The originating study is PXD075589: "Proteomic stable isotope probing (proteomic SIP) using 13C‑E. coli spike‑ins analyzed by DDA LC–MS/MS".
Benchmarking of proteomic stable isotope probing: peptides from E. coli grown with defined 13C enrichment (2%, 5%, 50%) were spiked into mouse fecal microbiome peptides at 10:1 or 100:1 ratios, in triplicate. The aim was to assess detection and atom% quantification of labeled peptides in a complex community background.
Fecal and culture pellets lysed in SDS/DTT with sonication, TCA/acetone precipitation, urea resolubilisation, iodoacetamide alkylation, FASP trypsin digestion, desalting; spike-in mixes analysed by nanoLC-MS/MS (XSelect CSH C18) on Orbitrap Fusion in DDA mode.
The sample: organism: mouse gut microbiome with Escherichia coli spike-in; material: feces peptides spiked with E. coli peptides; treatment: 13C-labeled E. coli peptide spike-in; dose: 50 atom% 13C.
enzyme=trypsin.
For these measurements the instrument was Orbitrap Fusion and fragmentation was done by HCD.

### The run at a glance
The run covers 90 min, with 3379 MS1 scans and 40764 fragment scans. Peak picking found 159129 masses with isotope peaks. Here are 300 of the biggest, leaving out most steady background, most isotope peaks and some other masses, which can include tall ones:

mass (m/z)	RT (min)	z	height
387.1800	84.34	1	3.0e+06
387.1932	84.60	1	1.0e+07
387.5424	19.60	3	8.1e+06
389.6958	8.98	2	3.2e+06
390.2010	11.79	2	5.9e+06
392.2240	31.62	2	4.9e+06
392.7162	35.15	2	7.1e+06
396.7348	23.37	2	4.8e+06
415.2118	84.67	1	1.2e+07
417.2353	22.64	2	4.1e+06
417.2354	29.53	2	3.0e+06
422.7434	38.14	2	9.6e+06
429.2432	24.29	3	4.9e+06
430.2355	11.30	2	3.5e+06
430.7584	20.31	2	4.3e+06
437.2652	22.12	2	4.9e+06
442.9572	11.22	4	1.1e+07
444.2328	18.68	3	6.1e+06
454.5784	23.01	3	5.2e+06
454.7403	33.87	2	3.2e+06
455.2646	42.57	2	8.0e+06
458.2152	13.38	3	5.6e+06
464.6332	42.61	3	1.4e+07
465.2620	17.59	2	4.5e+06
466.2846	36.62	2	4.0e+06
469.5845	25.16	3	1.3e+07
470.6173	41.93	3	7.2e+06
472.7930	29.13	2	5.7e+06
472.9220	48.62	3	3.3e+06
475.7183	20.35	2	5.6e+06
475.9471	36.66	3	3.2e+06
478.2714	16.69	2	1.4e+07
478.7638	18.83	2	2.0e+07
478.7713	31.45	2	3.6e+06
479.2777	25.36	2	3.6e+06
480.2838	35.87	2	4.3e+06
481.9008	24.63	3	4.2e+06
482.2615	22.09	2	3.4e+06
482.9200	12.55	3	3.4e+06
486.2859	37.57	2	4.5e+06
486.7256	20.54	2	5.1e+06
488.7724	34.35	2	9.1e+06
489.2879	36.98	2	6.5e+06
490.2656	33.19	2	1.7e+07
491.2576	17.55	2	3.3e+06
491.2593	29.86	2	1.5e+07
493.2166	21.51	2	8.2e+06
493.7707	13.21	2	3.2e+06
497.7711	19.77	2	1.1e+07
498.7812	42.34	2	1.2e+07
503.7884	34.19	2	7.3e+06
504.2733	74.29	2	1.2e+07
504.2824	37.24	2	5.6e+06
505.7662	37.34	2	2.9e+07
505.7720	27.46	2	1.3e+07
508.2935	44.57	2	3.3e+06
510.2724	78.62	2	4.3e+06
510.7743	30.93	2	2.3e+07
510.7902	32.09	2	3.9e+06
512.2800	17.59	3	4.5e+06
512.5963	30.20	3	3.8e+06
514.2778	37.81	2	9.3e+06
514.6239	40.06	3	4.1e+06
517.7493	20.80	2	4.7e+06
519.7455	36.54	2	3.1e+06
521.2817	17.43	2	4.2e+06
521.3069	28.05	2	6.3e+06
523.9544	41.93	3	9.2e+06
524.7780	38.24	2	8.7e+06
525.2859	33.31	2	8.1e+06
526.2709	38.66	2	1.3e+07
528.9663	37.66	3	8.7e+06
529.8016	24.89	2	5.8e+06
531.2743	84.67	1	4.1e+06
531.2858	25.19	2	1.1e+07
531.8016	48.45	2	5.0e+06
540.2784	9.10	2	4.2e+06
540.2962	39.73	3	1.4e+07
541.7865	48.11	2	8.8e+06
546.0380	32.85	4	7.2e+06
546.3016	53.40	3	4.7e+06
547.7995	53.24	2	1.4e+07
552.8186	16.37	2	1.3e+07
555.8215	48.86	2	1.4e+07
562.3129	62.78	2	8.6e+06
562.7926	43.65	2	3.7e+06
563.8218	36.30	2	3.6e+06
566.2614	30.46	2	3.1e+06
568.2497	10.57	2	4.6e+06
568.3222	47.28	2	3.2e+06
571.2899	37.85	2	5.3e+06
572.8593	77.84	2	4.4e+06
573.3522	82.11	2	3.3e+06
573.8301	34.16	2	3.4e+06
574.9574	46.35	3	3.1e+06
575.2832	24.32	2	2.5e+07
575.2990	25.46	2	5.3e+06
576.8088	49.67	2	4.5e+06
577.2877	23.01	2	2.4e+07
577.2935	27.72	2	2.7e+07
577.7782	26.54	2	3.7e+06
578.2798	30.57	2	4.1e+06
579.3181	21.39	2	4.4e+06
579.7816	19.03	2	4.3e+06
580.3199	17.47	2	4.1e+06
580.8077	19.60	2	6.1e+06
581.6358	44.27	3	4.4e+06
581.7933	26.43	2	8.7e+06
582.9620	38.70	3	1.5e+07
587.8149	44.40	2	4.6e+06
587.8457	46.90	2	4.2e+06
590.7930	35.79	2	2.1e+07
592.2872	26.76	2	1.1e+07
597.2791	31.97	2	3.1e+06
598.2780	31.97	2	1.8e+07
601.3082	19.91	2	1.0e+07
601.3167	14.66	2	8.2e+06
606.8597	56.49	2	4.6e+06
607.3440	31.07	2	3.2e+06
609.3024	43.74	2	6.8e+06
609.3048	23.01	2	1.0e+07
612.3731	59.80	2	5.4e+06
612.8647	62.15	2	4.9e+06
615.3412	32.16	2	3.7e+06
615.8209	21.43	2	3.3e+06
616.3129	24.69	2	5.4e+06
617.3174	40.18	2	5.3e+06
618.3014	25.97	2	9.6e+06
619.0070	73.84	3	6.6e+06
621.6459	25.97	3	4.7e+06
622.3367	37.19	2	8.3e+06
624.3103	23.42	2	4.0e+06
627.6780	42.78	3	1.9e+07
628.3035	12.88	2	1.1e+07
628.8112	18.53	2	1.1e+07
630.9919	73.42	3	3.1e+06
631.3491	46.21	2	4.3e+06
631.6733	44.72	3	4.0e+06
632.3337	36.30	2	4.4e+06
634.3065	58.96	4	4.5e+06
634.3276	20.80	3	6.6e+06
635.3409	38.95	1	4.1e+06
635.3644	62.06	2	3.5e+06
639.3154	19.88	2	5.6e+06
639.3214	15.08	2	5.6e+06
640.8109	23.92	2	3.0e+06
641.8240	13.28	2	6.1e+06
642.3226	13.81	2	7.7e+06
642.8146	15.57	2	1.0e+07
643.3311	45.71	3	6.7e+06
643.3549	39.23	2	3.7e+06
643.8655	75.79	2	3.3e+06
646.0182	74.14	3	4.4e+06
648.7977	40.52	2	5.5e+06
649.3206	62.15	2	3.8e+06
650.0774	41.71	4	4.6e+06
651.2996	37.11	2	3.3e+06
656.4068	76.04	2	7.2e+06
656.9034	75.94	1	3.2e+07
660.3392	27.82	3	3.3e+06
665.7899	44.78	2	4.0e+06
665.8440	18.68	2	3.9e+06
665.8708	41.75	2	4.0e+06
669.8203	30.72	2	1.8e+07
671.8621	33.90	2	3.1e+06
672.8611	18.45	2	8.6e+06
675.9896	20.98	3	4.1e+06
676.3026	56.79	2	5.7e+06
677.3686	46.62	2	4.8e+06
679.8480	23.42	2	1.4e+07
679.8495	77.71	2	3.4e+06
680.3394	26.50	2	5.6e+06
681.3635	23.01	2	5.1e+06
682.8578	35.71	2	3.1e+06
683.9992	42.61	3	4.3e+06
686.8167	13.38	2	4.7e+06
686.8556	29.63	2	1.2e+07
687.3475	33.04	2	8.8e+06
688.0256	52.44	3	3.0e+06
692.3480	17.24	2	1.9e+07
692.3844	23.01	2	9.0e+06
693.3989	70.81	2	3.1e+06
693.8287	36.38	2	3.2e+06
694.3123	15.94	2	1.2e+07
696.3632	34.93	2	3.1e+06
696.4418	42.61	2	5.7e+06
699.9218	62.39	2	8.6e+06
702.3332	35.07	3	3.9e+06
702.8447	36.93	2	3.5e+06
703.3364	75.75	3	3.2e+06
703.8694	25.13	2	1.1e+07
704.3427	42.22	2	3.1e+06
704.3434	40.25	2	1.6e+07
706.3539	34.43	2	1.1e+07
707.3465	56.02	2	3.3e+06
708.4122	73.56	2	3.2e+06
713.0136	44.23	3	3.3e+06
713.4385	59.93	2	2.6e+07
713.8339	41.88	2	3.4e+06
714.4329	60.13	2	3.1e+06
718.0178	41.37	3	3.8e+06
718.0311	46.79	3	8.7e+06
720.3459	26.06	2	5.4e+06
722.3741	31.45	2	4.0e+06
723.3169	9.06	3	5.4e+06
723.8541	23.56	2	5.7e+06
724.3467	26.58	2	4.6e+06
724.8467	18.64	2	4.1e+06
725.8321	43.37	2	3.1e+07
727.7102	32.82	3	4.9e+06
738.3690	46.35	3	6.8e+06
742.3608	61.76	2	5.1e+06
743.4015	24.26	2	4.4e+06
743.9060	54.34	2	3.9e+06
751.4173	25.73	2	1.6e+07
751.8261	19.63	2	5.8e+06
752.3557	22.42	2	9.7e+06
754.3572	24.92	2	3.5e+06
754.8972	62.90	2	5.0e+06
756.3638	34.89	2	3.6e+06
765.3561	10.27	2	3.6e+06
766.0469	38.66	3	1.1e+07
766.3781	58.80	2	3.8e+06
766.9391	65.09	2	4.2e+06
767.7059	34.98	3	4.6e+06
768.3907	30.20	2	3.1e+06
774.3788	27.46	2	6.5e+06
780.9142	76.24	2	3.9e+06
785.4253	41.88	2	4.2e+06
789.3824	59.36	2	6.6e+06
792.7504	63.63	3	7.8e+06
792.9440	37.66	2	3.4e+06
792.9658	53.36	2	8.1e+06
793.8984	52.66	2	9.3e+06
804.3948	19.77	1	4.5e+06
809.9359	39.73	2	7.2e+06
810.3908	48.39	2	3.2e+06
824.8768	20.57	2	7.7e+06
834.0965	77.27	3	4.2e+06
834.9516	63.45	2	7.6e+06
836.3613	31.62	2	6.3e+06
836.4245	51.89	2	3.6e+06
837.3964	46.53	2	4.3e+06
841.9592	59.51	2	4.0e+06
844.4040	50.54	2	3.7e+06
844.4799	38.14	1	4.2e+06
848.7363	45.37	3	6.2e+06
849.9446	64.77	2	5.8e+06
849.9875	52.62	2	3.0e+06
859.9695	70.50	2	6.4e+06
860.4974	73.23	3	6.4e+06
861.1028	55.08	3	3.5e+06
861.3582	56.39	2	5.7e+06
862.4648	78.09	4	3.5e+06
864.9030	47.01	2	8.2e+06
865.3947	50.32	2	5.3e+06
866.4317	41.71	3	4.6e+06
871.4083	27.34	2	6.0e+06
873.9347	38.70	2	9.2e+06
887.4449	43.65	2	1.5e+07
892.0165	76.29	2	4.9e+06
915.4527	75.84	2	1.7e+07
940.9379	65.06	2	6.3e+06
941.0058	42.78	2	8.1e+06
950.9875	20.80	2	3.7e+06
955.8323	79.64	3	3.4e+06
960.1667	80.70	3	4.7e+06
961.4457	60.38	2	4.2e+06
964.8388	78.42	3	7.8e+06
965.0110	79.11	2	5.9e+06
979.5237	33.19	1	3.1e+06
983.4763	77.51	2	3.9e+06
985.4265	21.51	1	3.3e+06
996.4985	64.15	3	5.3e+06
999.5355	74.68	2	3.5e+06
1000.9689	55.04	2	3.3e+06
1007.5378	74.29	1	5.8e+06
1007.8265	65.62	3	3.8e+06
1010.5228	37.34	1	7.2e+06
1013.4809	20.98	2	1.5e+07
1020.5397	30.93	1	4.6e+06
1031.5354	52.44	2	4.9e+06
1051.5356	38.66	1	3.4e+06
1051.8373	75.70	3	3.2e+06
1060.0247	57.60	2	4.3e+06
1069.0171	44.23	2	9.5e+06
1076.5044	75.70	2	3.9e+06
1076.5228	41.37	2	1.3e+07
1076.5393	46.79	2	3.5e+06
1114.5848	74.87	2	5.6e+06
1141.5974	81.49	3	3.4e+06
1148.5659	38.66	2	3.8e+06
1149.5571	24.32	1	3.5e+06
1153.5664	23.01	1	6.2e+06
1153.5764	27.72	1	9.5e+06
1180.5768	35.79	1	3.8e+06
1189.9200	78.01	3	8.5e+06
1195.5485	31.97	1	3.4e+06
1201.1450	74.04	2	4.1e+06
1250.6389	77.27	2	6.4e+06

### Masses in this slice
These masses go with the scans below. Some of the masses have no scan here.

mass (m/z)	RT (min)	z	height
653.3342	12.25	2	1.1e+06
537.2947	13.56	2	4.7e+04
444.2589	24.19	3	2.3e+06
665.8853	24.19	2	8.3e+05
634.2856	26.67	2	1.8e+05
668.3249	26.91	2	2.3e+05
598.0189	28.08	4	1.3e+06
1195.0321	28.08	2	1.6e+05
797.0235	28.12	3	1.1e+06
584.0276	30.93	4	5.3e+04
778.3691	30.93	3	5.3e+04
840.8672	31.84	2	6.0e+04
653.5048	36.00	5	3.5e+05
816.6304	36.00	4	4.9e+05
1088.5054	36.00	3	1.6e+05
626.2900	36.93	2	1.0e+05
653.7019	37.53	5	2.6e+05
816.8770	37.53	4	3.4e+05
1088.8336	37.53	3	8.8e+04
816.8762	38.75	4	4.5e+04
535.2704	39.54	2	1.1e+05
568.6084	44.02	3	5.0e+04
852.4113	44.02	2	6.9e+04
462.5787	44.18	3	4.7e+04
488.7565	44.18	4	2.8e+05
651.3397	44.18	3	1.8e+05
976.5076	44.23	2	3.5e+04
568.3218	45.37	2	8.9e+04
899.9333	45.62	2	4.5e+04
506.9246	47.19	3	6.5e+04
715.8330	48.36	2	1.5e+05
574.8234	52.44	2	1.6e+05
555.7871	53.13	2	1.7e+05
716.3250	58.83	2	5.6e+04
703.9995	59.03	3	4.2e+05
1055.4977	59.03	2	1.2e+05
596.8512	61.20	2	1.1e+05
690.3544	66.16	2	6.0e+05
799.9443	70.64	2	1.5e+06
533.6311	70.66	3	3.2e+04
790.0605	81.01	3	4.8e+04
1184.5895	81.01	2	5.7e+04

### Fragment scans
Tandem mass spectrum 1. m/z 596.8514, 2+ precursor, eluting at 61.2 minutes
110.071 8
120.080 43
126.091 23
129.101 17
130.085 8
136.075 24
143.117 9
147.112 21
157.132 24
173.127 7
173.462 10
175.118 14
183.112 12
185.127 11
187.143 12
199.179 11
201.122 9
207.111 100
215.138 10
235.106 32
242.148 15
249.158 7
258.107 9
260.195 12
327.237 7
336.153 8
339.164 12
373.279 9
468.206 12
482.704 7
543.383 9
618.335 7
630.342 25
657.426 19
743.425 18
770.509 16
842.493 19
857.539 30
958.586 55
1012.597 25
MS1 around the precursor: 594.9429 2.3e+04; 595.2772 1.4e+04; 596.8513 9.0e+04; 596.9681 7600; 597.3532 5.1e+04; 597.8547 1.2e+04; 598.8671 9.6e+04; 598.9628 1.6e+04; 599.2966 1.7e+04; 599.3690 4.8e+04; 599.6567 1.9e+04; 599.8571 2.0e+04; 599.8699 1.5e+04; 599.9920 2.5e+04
Best match: SFTSLNGLLLK
How sure: 0.99
Lower-ranked matches: -
Peak annotations: y1 147.112, y2 260.195, y3 373.279, y5 543.383, y6 657.426, y7 770.509, y8 857.539, y9 958.586, b2 235.106, b3 336.153, y1-H2O 129.101, y1-NH3 130.085, a2 207.111, int. SL-CO 173.127, int. SL-H2O 183.112, int. SL 201.122, Imm-F 120.080

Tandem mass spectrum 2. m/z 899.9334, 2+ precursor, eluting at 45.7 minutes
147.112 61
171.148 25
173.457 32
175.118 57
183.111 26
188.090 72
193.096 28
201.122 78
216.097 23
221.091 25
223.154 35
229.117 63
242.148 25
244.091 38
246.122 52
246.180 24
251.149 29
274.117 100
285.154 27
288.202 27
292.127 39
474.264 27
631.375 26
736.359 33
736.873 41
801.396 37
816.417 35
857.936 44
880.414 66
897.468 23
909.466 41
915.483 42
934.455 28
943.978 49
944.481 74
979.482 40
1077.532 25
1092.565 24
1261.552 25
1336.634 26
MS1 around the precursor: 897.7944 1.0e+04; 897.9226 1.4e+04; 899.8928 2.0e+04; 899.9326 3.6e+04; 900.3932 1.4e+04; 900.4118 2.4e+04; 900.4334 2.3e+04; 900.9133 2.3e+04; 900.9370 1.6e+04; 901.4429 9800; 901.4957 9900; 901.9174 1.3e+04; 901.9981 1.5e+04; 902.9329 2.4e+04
Best match: EVMSDQSLYDGNTLVK
How sure: 0.90
Lower-ranked matches: -
Peak annotations: y1 147.112, y2 246.180, y6 631.375, y8 909.466, b2 229.117, a2 201.122

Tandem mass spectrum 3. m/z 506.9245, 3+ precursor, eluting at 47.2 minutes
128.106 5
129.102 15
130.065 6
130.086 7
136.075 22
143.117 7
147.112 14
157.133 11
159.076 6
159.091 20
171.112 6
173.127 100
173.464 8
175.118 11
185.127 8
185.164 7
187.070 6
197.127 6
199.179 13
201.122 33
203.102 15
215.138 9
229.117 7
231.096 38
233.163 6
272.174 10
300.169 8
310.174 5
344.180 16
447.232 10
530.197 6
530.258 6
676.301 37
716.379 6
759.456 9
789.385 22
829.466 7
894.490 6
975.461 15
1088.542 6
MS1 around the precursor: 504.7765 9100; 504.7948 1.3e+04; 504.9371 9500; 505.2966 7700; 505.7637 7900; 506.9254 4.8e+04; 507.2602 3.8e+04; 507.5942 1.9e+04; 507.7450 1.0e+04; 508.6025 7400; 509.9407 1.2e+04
Best match: SITEIWLGGDHYK
How sure: 0.70
Lower-ranked matches: SLTEIWLGGDHYK - 0.25
Peak annotations, assuming the first: y1 147.112, y2 310.174, y3 447.232, y6 676.301, y7 789.385, y8 975.461, y9 1088.542, b2 201.122, y1-H2O 129.102, y1-NH3 130.086, a2 173.127, int. LG-CO 143.117, int. LG 171.112, int. IT-H2O 197.127, int. TE-CO 203.102, int. IT 215.138, int. TE 231.096, int. IW-CO 272.174, int. IW 300.169, int. ITE 344.180, int. TEIW 530.258, Imm-Y 136.075, Imm-W 159.091

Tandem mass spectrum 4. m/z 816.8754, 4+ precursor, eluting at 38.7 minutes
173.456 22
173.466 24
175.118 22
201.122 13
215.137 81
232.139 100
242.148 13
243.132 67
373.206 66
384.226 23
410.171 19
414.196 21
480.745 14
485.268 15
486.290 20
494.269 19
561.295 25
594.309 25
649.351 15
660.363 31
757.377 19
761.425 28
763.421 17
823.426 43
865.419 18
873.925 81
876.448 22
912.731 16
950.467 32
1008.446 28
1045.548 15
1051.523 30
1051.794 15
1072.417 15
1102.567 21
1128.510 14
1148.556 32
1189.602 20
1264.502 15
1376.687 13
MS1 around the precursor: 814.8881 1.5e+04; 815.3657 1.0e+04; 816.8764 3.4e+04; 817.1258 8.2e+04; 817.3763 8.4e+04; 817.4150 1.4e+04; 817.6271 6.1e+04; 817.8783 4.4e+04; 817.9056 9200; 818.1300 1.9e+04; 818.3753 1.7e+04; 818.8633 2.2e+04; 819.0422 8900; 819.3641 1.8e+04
Best match: IENGVQAC(cam)HPTGC(cam)GHC(cam)LAN(deam)GGLHYVTLDGR
How sure: 0.80
Lower-ranked matches: -
Peak annotations: y1 175.118, y2 232.139, y5 561.295, y6 660.363, y7 823.426, y8++ 480.745, y11++ 594.309, y21++ 1128.510, b2 243.132, b4 414.196, a2 215.137

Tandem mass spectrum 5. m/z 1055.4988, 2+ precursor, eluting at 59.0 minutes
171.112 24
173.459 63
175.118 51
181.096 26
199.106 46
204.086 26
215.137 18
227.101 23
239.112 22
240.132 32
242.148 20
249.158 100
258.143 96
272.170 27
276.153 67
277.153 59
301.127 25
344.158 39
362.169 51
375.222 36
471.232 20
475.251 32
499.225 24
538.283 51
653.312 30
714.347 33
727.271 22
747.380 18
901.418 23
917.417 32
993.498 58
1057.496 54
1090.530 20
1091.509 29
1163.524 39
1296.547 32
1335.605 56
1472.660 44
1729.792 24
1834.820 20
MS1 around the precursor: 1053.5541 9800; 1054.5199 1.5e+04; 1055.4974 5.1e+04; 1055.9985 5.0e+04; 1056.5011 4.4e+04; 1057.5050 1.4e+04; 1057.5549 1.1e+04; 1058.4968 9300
Best match: IYPTYHTAFDTFDYVEK
How sure: 0.99
Lower-ranked matches: -
Peak annotations: y2 276.153, y3 375.222, y4 538.283, y5 653.312, y7 901.418, y9 1163.524, y11 1335.605, y12 1472.660, y15++ 917.417, b2 277.153, b4 475.251, b15 1834.820, y2-H2O 258.143, a2 249.158, int. PT-CO 171.112, int. PT-H2O 181.096, int. PT 199.106, int. HT 239.112, int. YH 301.127, int. YPT-H2O 344.158, int. YPT 362.169, int. PTYH 499.225

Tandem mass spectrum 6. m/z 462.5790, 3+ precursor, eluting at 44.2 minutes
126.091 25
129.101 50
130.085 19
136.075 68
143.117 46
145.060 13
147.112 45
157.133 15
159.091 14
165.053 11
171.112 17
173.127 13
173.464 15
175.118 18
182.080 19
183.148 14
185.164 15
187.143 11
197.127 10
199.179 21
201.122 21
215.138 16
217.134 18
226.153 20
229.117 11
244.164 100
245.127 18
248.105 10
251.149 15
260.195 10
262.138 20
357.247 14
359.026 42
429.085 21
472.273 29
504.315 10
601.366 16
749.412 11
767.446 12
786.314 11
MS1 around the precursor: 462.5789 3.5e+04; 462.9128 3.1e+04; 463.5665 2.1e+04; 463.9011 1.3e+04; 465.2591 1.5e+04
Best match: DGQLHYAPFLPK
How sure: 0.90
Lower-ranked matches: -
Peak annotations: y1 147.112, y2 244.164, y3 357.247, y4 504.315, y5 601.366, y1-H2O 129.101, y1-NH3 130.085, y2-H2O 226.153, a2 145.060, Imm-Y 136.075

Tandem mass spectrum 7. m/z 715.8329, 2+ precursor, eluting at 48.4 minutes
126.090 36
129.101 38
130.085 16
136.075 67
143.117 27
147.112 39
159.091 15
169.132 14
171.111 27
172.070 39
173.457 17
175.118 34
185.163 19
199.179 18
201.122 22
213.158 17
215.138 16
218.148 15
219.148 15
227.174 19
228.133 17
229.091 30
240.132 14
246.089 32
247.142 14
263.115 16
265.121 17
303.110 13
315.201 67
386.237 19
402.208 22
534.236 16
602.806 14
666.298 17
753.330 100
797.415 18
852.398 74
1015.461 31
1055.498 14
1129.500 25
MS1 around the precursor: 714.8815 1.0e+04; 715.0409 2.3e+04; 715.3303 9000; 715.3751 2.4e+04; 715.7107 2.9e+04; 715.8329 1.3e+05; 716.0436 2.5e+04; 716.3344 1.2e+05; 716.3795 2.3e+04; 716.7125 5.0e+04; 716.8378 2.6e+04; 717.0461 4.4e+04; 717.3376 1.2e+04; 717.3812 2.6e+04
Best match: NGGFEEYFTAPAK
How sure: 0.99
Lower-ranked matches: -
Peak annotations: y1 147.112, y2 218.148, y3 315.201, y4 386.237, y7 797.415, y9 1055.498, b2 172.070, b3 229.091, y1-H2O 129.101, y1-NH3 130.085, y2-NH3 201.122, int. APA 240.132, Imm-Y 136.075

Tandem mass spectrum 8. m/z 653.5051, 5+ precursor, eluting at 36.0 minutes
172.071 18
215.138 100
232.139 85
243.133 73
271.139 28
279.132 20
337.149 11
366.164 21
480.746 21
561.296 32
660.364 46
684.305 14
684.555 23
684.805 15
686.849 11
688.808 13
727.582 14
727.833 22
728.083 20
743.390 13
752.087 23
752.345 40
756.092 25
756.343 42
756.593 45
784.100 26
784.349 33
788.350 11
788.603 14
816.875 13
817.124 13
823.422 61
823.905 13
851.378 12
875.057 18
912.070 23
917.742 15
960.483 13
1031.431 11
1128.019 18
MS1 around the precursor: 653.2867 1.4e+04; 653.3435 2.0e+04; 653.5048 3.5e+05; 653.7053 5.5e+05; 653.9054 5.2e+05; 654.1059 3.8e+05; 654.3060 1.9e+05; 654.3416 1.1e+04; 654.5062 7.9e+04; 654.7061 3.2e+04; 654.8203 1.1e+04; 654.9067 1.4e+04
Best match: IENGVQAC(cam)HPTGC(cam)GHC(cam)LANGGLHYVTLDGR
How sure: 0.90
Lower-ranked matches: -
Peak annotations: y2 232.139, y5 561.296, y6 660.364, y7 823.422, y8 960.483, y8++ 480.746, y13++ 686.849, y14++ 743.390, y21++ 1128.019, y21+++ 752.345, y23+++ 851.378, y24+++ 875.057, y25+++ 917.742, b2 243.133, a2 215.138, int. NG 172.071, int. NGV 271.139

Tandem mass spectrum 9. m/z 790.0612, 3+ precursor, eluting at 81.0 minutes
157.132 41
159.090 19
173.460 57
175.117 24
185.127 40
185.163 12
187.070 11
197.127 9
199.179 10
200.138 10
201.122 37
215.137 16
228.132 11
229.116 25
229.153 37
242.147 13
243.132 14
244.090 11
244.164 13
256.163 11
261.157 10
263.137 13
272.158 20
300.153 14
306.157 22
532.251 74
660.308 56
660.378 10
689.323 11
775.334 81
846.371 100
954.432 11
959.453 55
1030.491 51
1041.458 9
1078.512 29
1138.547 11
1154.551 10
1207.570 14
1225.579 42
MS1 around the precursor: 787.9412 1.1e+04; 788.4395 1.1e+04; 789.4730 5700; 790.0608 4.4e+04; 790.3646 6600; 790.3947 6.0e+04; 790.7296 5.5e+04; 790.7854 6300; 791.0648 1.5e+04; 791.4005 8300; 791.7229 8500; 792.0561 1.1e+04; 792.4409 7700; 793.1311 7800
Best match: no peptide assigned

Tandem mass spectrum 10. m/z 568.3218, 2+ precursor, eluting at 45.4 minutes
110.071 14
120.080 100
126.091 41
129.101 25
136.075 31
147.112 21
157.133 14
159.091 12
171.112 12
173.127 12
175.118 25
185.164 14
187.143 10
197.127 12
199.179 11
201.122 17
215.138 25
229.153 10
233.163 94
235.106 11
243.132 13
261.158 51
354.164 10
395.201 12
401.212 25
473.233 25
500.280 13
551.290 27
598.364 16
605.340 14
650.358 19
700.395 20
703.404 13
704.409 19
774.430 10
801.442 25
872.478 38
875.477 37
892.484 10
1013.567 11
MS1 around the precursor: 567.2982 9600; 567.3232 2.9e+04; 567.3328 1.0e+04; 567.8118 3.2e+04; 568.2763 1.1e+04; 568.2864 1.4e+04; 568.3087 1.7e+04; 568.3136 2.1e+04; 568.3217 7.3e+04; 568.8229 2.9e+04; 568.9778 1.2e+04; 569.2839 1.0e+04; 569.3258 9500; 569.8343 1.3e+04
Best match: LFTGDIGAITK
How sure: 0.90
Lower-ranked matches: -
Peak annotations: y1 147.112, y8 774.430, y9 875.477, b2 261.158, y1-H2O 129.101, y7-NH3 700.395, b4-H2O 401.212, a2 233.163, Imm-F 120.080
Likely also present: ELELVGVGYR, 2+, precursor 567.81. Ions: y1 175.118, b2 243.132, y3 395.201, y5 551.290, y6 650.358, y8 892.484

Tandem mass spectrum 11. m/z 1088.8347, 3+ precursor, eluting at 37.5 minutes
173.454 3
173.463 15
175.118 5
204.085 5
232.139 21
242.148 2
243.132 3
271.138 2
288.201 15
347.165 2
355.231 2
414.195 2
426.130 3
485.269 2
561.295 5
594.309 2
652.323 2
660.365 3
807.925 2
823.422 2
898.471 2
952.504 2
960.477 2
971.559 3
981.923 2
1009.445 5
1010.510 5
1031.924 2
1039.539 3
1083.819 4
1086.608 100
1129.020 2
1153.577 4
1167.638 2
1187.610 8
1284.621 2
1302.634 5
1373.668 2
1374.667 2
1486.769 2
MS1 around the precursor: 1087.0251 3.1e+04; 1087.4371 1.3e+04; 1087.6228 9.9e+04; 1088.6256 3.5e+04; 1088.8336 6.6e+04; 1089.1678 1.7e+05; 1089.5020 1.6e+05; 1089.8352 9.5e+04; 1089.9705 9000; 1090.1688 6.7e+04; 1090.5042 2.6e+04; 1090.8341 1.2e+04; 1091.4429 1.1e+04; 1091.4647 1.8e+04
Against scan 8, this peptide measures about 0.99 Da heavier. Shared peaks include that scan's b2, y2, y5, y6, y7 and y8.
Best match: IENGVQAC(cam)HPTGC(cam)GHC(cam)LAN(deam)GGLHYVTLDGR
How sure: 0.90
Lower-ranked matches: -
Peak annotations: y1 175.118, y2 232.139, y3 347.165, y5 561.295, y6 660.365, y7 823.422, y8 960.477, y11 1187.610, y11++ 594.309, y12 1302.634, y13 1373.668, b2 243.132, b4 414.195, b9 1009.445, b18++ 981.923, y12-H2O 1284.621, int. NGV 271.138, y13 iso1 1374.667

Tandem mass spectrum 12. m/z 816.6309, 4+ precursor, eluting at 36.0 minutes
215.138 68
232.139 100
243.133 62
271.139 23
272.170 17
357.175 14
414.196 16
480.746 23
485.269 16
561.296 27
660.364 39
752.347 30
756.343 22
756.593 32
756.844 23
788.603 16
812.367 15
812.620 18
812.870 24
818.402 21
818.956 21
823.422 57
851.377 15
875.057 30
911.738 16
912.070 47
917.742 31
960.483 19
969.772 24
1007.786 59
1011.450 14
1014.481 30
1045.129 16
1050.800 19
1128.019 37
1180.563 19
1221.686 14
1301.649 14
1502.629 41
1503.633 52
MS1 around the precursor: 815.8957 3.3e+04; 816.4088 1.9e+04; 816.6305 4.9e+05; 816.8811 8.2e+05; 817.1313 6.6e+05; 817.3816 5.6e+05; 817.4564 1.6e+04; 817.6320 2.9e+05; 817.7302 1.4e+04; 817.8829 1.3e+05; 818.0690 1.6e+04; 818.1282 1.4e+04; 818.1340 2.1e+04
The same neutral mass as scan 8, at another charge and at about the same time. Recurring here: scan 8's y7, y8, y8++, y21++, y21+++, y23+++, y24+++ and y25+++.
Best match: IENGVQAC(cam)HPTGC(cam)GHC(cam)LANGGLHYVTLDGR
How sure: 0.90
Lower-ranked matches: -
Peak annotations: y2 232.139, y5 561.296, y6 660.364, y7 823.422, y8 960.483, y8++ 480.746, y12 1301.649, y21++ 1128.019, y21+++ 752.347, y23+++ 851.377, y24+++ 875.057, y25+++ 917.742, y27+++ 969.772, y28+++ 1007.786, y29+++ 1050.800, b2 243.133, b3 357.175, b4 414.196, b28+++ 1011.450, a2 215.138, parent-NH3++++ 812.367, int. NGV 271.139, parent-NH3++++ iso1 812.620, parent-NH3++++ iso2 812.870

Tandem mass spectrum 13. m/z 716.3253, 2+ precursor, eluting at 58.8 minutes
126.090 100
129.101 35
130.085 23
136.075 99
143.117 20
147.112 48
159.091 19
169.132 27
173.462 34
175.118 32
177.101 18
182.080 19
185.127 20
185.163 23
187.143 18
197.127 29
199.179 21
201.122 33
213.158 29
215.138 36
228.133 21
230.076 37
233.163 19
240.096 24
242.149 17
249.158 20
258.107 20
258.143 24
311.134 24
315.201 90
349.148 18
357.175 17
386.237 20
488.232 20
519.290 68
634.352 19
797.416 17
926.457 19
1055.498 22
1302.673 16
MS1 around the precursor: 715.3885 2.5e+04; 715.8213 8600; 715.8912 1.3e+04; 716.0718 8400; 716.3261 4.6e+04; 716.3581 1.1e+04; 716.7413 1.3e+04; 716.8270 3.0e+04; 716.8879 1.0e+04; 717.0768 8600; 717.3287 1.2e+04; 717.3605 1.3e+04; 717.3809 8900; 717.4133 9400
Relative to scan 7, this peptide measures about 0.98 Da heavier. Shared peaks include scan 7's y1, y3, y4, y7 and y9. Shifted by that mass: scan 7's b3 to 230.076.
Best match: N(deam)GGFEEYFTAPAK
How sure: 0.95
Lower-ranked matches: -
Peak annotations: y1 147.112, y3 315.201, y4 386.237, y6 634.352, y7 797.416, y8 926.457, y9 1055.498, b3 230.076, y1-H2O 129.101, y1-NH3 130.085, y2-NH3 201.122, Imm-Y 136.075

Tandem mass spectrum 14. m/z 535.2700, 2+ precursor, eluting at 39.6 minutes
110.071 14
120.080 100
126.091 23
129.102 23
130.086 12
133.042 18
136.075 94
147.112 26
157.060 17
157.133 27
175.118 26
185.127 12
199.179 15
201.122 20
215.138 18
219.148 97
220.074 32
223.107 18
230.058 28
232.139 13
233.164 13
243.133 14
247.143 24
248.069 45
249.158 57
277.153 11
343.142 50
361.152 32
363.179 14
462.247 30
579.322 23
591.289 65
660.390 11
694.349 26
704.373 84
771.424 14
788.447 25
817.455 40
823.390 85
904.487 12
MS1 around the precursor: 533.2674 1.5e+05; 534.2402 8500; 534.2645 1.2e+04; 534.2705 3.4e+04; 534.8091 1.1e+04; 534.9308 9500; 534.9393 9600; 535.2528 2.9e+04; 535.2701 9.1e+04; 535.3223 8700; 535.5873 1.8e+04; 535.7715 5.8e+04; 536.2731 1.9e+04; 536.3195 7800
Best match: FVEDGSFLR
How sure: 0.80
Lower-ranked matches: -
Peak annotations: y1 175.118, y5 579.322, y6 694.349, y7 823.390, b2 247.143, a2 219.148, Imm-F 120.080

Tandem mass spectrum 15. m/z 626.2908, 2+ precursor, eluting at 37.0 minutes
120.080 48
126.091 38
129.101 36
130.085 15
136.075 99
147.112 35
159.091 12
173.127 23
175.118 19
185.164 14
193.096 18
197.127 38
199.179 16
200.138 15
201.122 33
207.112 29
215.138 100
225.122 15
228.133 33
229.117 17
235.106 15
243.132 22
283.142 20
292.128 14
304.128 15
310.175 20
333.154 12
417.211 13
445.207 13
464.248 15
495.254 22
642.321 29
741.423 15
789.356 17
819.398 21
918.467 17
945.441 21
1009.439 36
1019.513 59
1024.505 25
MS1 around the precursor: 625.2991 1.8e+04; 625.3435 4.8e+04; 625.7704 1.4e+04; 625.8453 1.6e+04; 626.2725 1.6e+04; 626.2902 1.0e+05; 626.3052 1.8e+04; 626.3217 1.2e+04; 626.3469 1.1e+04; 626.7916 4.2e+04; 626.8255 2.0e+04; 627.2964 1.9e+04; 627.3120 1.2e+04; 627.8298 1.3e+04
Best match: EIGYMYGQYK
How sure: 0.99
Lower-ranked matches: -
Peak annotations: y1 147.112, y2 310.175, y4 495.254, y6 789.356, y8 1009.439, b2 243.132, y1-H2O 129.101, y1-NH3 130.085, b2-H2O 225.122, b4-H2O 445.207, a2 215.138, Imm-Y 136.075

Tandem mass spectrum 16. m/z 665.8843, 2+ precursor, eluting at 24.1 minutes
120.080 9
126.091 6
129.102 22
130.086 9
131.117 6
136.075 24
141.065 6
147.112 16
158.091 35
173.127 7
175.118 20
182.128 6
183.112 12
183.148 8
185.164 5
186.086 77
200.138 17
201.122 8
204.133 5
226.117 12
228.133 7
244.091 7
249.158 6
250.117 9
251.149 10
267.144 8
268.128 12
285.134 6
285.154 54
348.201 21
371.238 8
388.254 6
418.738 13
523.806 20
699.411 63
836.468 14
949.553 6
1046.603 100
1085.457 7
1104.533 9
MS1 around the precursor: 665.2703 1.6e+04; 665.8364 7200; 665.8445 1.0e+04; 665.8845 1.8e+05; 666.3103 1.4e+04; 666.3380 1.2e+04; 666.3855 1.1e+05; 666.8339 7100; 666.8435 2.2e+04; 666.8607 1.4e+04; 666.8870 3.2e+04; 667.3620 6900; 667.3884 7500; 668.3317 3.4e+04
Best match: NAVPLHPNTVLR
How sure: 0.99
Lower-ranked matches: -
Peak annotations: y1 175.118, y6 699.411, y7 836.468, y7++ 418.738, y8 949.553, y9 1046.603, y9++ 523.806, b2 186.086, b3 285.154, b3-H2O 267.144, b3-NH3 268.128, a2 158.091, int. TV-CO 173.127, int. TV-H2O 183.112, int. TV 201.122, int. LH 251.149, int. PLH 348.201

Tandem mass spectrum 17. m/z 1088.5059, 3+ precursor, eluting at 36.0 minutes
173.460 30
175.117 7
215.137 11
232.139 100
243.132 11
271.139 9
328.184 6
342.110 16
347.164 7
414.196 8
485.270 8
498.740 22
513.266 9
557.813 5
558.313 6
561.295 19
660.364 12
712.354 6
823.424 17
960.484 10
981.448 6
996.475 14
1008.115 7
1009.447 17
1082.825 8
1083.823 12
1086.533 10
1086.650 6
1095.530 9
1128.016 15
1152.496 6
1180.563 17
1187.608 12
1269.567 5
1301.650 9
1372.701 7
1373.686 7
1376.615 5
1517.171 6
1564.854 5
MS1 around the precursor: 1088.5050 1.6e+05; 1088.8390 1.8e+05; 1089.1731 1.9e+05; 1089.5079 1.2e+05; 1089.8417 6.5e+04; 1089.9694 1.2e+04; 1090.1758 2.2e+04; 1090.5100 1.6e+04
Same neutral mass as scan 12, at another charge and at about the same time. Shared peaks include that scan's b4, y2, y5, y6, y7, y8, y12 and y21++.
Best match: IENGVQAC(cam)HPTGC(cam)GHC(cam)LANGGLHYVTLDGR
How sure: 0.99
Lower-ranked matches: -
Peak annotations: y1 175.117, y2 232.139, y3 347.164, y5 561.295, y6 660.364, y7 823.424, y8 960.484, y11 1187.608, y12 1301.650, y21++ 1128.016, b2 243.132, b4 414.196, b5 513.266, b7 712.354, b9 1009.447, b22++ 1152.496, a2 215.137, a5 485.270, a9 981.448, parent-NH3+++ 1082.825, int. NGV 271.139

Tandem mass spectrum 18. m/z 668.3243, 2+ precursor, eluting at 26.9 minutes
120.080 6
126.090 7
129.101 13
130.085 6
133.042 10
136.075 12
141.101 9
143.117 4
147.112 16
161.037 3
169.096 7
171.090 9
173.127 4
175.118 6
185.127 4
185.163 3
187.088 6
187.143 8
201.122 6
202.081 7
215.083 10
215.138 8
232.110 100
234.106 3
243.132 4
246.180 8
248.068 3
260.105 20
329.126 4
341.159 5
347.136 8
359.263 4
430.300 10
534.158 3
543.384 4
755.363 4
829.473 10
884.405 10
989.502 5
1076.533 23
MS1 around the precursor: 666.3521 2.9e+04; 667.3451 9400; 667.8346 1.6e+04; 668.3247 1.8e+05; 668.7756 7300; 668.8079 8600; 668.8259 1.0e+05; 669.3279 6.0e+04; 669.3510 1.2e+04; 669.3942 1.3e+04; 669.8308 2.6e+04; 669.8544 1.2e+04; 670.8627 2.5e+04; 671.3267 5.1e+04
Best match: C(cam)VSC(cam)GNDIALVK
How sure: 0.99
Lower-ranked matches: -
Peak annotations: y1 147.112, y2 246.180, y3 359.263, y4 430.300, y5 543.384, y8 829.473, y9 989.502, y10 1076.533, b2 260.105, b3 347.136, y1-H2O 129.101, y1-NH3 130.085, b3-H2O 329.126, a1 133.042, a2 232.110, int. IA 185.127, int. SC(cam) 248.068

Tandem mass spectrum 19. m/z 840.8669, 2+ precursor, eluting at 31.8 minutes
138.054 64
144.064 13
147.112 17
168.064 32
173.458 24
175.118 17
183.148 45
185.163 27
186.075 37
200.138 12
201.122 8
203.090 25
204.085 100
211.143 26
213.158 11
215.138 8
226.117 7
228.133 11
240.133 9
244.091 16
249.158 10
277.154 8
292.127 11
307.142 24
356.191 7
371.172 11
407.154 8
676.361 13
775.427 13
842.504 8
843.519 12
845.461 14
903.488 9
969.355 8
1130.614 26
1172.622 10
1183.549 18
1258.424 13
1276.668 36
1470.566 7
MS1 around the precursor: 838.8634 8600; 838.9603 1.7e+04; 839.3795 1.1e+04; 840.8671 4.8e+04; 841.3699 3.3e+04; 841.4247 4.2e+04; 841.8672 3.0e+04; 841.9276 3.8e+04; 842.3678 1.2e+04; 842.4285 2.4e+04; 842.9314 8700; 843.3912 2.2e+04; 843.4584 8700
Best match: IVPLC(cam)EAC(cam)GC(cam)DVC(cam)K
How sure: 0.90
Lower-ranked matches: -
Peak annotations: y1 147.112, y2 307.142, y8 969.355, y10 1258.424, b2 213.158, a2 185.163

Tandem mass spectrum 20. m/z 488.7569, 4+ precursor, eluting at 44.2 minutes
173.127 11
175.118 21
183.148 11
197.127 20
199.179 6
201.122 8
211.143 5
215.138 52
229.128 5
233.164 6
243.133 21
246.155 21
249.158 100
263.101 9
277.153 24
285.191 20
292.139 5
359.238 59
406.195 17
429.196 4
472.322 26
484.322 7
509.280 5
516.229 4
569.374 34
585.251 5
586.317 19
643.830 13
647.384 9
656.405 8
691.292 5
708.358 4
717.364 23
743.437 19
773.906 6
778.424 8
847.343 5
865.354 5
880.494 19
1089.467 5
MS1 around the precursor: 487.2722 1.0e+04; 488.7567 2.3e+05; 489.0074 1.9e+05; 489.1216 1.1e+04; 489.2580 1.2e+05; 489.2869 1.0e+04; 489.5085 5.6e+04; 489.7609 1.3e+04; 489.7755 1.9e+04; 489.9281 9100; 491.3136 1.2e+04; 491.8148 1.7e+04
Best match: YIEIFDGPHHSSPLIAR
How sure: 0.99
Lower-ranked matches: -
Peak annotations: y1 175.118, y2 246.155, y3 359.238, y4 472.322, y5 569.374, y5++ 285.191, y6 656.405, y7 743.437, y8 880.494, y9++ 509.280, y11++ 586.317, y12++ 643.830, y13++ 717.364, y14++ 773.906, b2 277.153, b3 406.195, y2-NH3 229.128, y13-H2O++ 708.358, a2 249.158, int. PL-CO 183.148, int. PL 211.143, int. IE-CO 215.138, int. IE 243.133, int. FD 263.101, int. GPH 292.139, int. GPHH 429.196

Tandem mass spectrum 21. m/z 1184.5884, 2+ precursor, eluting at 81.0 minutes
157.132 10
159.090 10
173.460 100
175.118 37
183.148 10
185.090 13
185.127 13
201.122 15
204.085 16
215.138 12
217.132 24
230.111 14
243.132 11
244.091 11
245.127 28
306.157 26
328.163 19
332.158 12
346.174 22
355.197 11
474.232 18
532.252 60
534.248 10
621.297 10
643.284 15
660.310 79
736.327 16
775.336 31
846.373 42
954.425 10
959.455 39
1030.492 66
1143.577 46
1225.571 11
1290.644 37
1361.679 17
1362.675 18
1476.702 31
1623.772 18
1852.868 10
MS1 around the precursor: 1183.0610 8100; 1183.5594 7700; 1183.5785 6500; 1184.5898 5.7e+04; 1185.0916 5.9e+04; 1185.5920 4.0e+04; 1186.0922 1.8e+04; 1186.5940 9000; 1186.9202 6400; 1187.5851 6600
Best match: no reliable match

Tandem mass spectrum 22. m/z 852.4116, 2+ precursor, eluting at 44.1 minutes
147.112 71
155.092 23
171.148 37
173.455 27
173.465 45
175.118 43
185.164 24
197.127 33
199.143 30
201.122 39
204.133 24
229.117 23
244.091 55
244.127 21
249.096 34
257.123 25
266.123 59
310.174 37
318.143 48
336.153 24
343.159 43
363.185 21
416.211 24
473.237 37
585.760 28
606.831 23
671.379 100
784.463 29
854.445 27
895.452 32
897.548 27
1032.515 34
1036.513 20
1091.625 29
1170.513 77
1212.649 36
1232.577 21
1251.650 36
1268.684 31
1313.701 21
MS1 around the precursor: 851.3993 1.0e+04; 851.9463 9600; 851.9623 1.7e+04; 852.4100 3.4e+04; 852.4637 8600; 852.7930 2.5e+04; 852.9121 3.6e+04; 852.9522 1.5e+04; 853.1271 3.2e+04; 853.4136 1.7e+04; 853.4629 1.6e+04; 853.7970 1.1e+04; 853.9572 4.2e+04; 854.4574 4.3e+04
Best match: HQISTC(cam)YDLLYYK
How sure: 0.90
Lower-ranked matches: -
Peak annotations: y1 147.112, y2 310.174, y3 473.237, b2 266.123, b2-NH3 249.096

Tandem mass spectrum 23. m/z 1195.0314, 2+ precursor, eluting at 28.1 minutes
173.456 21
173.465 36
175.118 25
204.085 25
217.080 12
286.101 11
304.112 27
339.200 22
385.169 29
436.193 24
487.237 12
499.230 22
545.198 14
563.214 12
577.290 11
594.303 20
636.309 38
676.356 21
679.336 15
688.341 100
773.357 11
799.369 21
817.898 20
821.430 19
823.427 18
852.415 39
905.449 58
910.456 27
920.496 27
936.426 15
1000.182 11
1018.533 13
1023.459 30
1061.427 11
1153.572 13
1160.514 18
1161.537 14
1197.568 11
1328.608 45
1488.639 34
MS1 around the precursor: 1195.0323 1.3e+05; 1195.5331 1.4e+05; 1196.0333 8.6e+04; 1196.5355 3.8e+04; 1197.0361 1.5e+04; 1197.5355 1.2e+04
Best match: TDSVC(cam)PLQC(cam)PAHSHYSIC(cam)TR
How sure: 0.99
Lower-ranked matches: -
Peak annotations: y1 175.118, y3 436.193, y5 636.309, y6 799.369, y7 936.426, y8 1023.459, y9 1160.514, y11 1328.608, y12 1488.639, b2 217.080, b3 304.112, b5 563.214, b9 1061.427, b3-H2O 286.101, b4-H2O 385.169, b5-H2O 545.198, int. PLQ 339.200, int. C(cam)PLQ 499.230

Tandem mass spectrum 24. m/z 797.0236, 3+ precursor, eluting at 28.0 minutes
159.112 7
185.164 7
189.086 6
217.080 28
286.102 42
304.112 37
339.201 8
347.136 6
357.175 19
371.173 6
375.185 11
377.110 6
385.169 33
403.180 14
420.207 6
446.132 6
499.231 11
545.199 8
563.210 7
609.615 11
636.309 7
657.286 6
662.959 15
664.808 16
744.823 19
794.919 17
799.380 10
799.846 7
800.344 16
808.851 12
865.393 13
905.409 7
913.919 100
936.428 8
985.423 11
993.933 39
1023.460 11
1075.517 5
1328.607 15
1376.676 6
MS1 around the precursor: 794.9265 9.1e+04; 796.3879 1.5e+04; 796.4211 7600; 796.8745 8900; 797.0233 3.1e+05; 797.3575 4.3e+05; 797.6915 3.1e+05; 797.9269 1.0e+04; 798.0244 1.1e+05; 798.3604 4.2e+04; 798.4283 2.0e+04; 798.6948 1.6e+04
Same neutral mass as scan 23, in a different charge state and at about the same time. The peaks in common include that scan's b2, b3, b5, y5, y7, y8 and y11.
Best match: TDSVC(cam)PLQC(cam)PAHSHYSIC(cam)TR
How sure: 0.99
Lower-ranked matches: -
Peak annotations: y5 636.309, y7 936.428, y8 1023.460, y11 1328.607, y11++ 664.808, y12++ 744.823, y13++ 808.851, y14++ 865.393, y15++ 913.919, y16++ 993.933, b2 217.080, b3 304.112, b4 403.180, b5 563.210, y13-H2O++ 799.846, y13-NH3++ 800.344, y15-NH3++ 905.409, y16-NH3++ 985.423, b3-H2O 286.102, b4-H2O 385.169, b5-H2O 545.199, a2 189.086, a4 375.185, int. PLQ 339.201, int. SVC(cam) 347.136, int. C(cam)PL 371.173, int. C(cam)PLQ 499.231

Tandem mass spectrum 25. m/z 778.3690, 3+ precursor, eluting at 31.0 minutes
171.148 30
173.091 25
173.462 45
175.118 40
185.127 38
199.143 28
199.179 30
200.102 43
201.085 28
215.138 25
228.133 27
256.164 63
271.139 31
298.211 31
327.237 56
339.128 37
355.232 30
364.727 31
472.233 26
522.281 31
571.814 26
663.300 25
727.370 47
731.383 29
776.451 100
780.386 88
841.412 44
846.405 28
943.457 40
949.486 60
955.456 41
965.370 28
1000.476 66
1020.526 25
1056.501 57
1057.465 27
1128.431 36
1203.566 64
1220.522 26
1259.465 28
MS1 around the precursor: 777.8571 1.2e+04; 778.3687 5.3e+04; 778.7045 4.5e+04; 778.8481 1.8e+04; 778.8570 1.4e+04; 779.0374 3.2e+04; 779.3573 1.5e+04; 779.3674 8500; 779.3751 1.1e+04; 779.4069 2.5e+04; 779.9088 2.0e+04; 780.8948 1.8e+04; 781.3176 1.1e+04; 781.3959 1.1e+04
Best match: AEEDGKPC(cam)VAYIGPN(deam)GAGHYVK
How sure: 0.85
Lower-ranked matches: -
Peak annotations: y7 731.383, y8 846.405, y9 943.457, y9++ 472.233, y10 1000.476, b2 201.085, b10 1057.465, b11 1220.522, a2 173.091

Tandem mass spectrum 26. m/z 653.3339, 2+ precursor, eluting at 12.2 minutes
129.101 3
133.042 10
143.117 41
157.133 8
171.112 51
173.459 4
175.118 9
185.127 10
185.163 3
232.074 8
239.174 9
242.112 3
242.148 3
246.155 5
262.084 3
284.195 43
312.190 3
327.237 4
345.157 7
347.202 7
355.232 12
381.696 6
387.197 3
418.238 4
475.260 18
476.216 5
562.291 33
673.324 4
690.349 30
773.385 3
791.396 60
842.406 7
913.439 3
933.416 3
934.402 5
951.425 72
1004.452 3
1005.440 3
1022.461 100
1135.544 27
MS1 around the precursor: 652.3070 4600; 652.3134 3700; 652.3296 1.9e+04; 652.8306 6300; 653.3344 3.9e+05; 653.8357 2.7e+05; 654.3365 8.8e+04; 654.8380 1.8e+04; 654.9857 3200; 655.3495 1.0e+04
Best match: AVIAC(cam)TQSGATAR
How sure: 0.99
Lower-ranked matches: -
Peak annotations: y1 175.118, y2 246.155, y3 347.202, y4 418.238, y5 475.260, y6 562.291, y7 690.349, y8 791.396, y9 951.425, y9++ 476.216, y10 1022.461, y11 1135.544, b2 171.112, b3 284.195, b4 355.232, y7-NH3 673.324, y8-H2O 773.385, y8-H2O++ 387.197, y9-H2O 933.416, y9-NH3 934.402, y10-H2O 1004.452, y10-NH3 1005.440, a2 143.117, a4 327.237, int. IA-CO 157.133, int. IA 185.127, int. AC(cam) 232.074, int. C(cam)T 262.084, int. IAC(cam) 345.157, Imm-C(cam) 133.042

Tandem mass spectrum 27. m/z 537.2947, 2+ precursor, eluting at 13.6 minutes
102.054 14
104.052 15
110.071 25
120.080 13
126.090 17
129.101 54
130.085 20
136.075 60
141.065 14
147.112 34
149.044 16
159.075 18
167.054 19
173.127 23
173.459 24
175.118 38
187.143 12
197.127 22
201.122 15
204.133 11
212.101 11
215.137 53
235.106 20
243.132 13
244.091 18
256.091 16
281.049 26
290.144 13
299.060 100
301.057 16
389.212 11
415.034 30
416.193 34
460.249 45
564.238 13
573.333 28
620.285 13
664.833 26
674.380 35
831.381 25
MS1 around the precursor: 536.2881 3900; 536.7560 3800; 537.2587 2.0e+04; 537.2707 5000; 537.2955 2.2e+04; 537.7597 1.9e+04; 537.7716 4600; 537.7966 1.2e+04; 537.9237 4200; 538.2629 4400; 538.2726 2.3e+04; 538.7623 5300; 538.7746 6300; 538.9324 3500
Best match: no peptide assigned

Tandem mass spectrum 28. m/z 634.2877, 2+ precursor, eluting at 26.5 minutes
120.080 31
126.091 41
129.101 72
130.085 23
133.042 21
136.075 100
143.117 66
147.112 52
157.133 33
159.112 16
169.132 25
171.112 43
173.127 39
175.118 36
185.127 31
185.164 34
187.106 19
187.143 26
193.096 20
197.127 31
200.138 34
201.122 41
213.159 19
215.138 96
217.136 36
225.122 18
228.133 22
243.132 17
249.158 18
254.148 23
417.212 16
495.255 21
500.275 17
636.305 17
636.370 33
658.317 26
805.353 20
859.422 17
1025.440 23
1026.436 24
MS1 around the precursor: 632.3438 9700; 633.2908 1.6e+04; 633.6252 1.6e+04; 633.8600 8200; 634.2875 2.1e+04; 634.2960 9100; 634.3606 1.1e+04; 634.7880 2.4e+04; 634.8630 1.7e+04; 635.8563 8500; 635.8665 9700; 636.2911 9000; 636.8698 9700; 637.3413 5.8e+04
Compared with scan 15, the neutral mass is about 15.99 Da heavier. The peaks in common include that scan's b2, y1 and y4. Shifted by that mass: scan 15's y6 to 805.353, y8 to 1025.440.
Best match: EIGYM(ox)YGQYK
How sure: 0.99
Lower-ranked matches: -
Peak annotations: y1 147.112, y4 495.255, y5 658.317, y6 805.353, y8 1025.440, b2 243.132, y1-H2O 129.101, y1-NH3 130.085, b2-H2O 225.122, a2 215.138, Imm-Y 136.075, y8 iso1 1026.436

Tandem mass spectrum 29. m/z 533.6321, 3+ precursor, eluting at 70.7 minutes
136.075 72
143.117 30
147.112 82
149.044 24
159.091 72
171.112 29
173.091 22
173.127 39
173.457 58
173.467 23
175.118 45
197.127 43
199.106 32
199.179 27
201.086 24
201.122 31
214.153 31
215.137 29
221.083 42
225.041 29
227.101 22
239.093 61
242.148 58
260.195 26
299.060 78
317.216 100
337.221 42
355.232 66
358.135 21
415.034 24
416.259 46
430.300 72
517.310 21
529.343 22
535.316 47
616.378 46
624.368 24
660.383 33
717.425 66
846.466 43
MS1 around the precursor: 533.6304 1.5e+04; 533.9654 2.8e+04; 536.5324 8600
Best match: QILPTAEETWLGLK
How sure: 0.99
Lower-ranked matches: -
Peak annotations: y1 147.112, y2 260.195, y3 317.216, y4 430.300, y5 616.378, y6 717.425, y7 846.466, b2 242.148, b3 355.232, b6 624.368, b3-H2O 337.221, b5-H2O 535.316, a2 214.153, int. LG-CO 143.117, int. LG 171.112, int. TA 173.091, int. PT 199.106, int. AE 201.086, Imm-W 159.091

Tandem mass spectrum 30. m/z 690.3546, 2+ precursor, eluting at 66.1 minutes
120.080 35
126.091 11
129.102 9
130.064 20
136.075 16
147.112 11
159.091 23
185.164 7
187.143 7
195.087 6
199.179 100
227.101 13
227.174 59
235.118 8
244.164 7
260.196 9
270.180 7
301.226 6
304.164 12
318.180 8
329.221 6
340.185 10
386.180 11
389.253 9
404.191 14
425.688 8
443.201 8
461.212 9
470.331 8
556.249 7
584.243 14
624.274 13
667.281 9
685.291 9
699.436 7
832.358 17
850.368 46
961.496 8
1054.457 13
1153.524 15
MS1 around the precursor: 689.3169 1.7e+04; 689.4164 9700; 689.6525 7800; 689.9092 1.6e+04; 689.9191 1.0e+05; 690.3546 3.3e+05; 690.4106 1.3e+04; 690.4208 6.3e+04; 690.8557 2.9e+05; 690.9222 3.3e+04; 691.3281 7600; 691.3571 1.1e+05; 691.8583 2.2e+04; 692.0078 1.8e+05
Best match: LIVGFPEYGHTF
How sure: 0.99
Lower-ranked matches: -
Peak annotations: y3 404.191, y4 461.212, y5 624.274, y7 850.368, y7++ 425.688, y9 1054.457, y10 1153.524, b2 227.174, y3-H2O 386.180, y4-H2O 443.201, y7-H2O 832.358, a2 199.179, int. GH 195.087, int. PE 227.101, int. IVG 270.180, int. VGF 304.164, int. PEYGH 584.243, int. PEYGHT 685.291, Imm-F 120.080, Imm-Y 136.075

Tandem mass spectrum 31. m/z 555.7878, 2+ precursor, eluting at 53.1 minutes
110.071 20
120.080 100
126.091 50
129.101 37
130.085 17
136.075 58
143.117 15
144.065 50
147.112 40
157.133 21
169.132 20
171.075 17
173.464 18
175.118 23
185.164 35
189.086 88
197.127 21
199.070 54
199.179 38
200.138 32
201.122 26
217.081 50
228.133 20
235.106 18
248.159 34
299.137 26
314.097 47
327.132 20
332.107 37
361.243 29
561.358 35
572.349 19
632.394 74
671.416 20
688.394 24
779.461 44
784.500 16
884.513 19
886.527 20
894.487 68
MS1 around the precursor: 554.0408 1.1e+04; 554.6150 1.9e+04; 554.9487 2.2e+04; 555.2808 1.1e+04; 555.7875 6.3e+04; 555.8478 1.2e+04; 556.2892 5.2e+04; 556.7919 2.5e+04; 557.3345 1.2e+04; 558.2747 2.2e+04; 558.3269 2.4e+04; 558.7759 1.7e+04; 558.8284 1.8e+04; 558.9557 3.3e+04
Best match: DTDFASILTK
How sure: 0.99
Lower-ranked matches: -
Peak annotations: y1 147.112, y2 248.159, y3 361.243, y5 561.358, y6 632.394, y7 779.461, y8 894.487, b2 217.081, b3 332.107, y1-H2O 129.101, y1-NH3 130.085, b2-H2O 199.070, b3-H2O 314.097, a2 189.086, int. SI 201.122, Imm-F 120.080

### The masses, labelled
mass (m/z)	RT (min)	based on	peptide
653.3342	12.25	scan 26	AVIAC(cam)TQSGATAR
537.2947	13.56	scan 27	unlabelled
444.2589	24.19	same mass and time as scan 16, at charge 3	NAVPLHPNTVLR
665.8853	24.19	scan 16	NAVPLHPNTVLR
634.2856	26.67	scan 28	EIGYM(ox)YGQYK
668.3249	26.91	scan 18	C(cam)VSC(cam)GNDIALVK
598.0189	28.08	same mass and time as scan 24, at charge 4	TDSVC(cam)PLQC(cam)PAHSHYSIC(cam)TR
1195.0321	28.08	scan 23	TDSVC(cam)PLQC(cam)PAHSHYSIC(cam)TR
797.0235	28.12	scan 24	TDSVC(cam)PLQC(cam)PAHSHYSIC(cam)TR
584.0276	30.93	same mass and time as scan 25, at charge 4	AEEDGKPC(cam)VAYIGPN(deam)GAGHYVK
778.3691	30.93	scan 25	AEEDGKPC(cam)VAYIGPN(deam)GAGHYVK
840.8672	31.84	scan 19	IVPLC(cam)EAC(cam)GC(cam)DVC(cam)K
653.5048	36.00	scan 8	IENGVQAC(cam)HPTGC(cam)GHC(cam)LANGGLHYVTLDGR
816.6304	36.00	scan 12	IENGVQAC(cam)HPTGC(cam)GHC(cam)LANGGLHYVTLDGR
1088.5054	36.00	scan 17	IENGVQAC(cam)HPTGC(cam)GHC(cam)LANGGLHYVTLDGR
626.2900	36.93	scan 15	EIGYMYGQYK
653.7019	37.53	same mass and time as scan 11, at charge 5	IENGVQAC(cam)HPTGC(cam)GHC(cam)LAN(deam)GGLHYVTLDGR
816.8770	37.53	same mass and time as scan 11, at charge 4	IENGVQAC(cam)HPTGC(cam)GHC(cam)LAN(deam)GGLHYVTLDGR
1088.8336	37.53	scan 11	IENGVQAC(cam)HPTGC(cam)GHC(cam)LAN(deam)GGLHYVTLDGR
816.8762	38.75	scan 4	IENGVQAC(cam)HPTGC(cam)GHC(cam)LAN(deam)GGLHYVTLDGR (uncertain)
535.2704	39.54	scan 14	FVEDGSFLR (uncertain)
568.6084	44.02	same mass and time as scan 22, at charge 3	HQISTC(cam)YDLLYYK
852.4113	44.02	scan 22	HQISTC(cam)YDLLYYK
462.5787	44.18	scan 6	DGQLHYAPFLPK
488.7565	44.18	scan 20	YIEIFDGPHHSSPLIAR
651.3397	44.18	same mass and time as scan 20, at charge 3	YIEIFDGPHHSSPLIAR
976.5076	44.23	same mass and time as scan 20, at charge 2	YIEIFDGPHHSSPLIAR
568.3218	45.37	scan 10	LFTGDIGAITK
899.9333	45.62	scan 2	EVMSDQSLYDGNTLVK
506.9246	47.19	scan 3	SITEIWLGGDHYK (I or L uncertain)
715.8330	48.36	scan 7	NGGFEEYFTAPAK
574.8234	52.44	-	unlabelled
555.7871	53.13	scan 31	DTDFASILTK
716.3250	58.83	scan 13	N(deam)GGFEEYFTAPAK
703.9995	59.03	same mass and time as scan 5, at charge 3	IYPTYHTAFDTFDYVEK
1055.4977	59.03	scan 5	IYPTYHTAFDTFDYVEK
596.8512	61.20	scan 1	SFTSLNGLLLK
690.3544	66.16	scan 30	LIVGFPEYGHTF
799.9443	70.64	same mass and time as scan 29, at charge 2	QILPTAEETWLGLK
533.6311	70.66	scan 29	QILPTAEETWLGLK
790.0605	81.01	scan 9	unlabelled
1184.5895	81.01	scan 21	unlabelled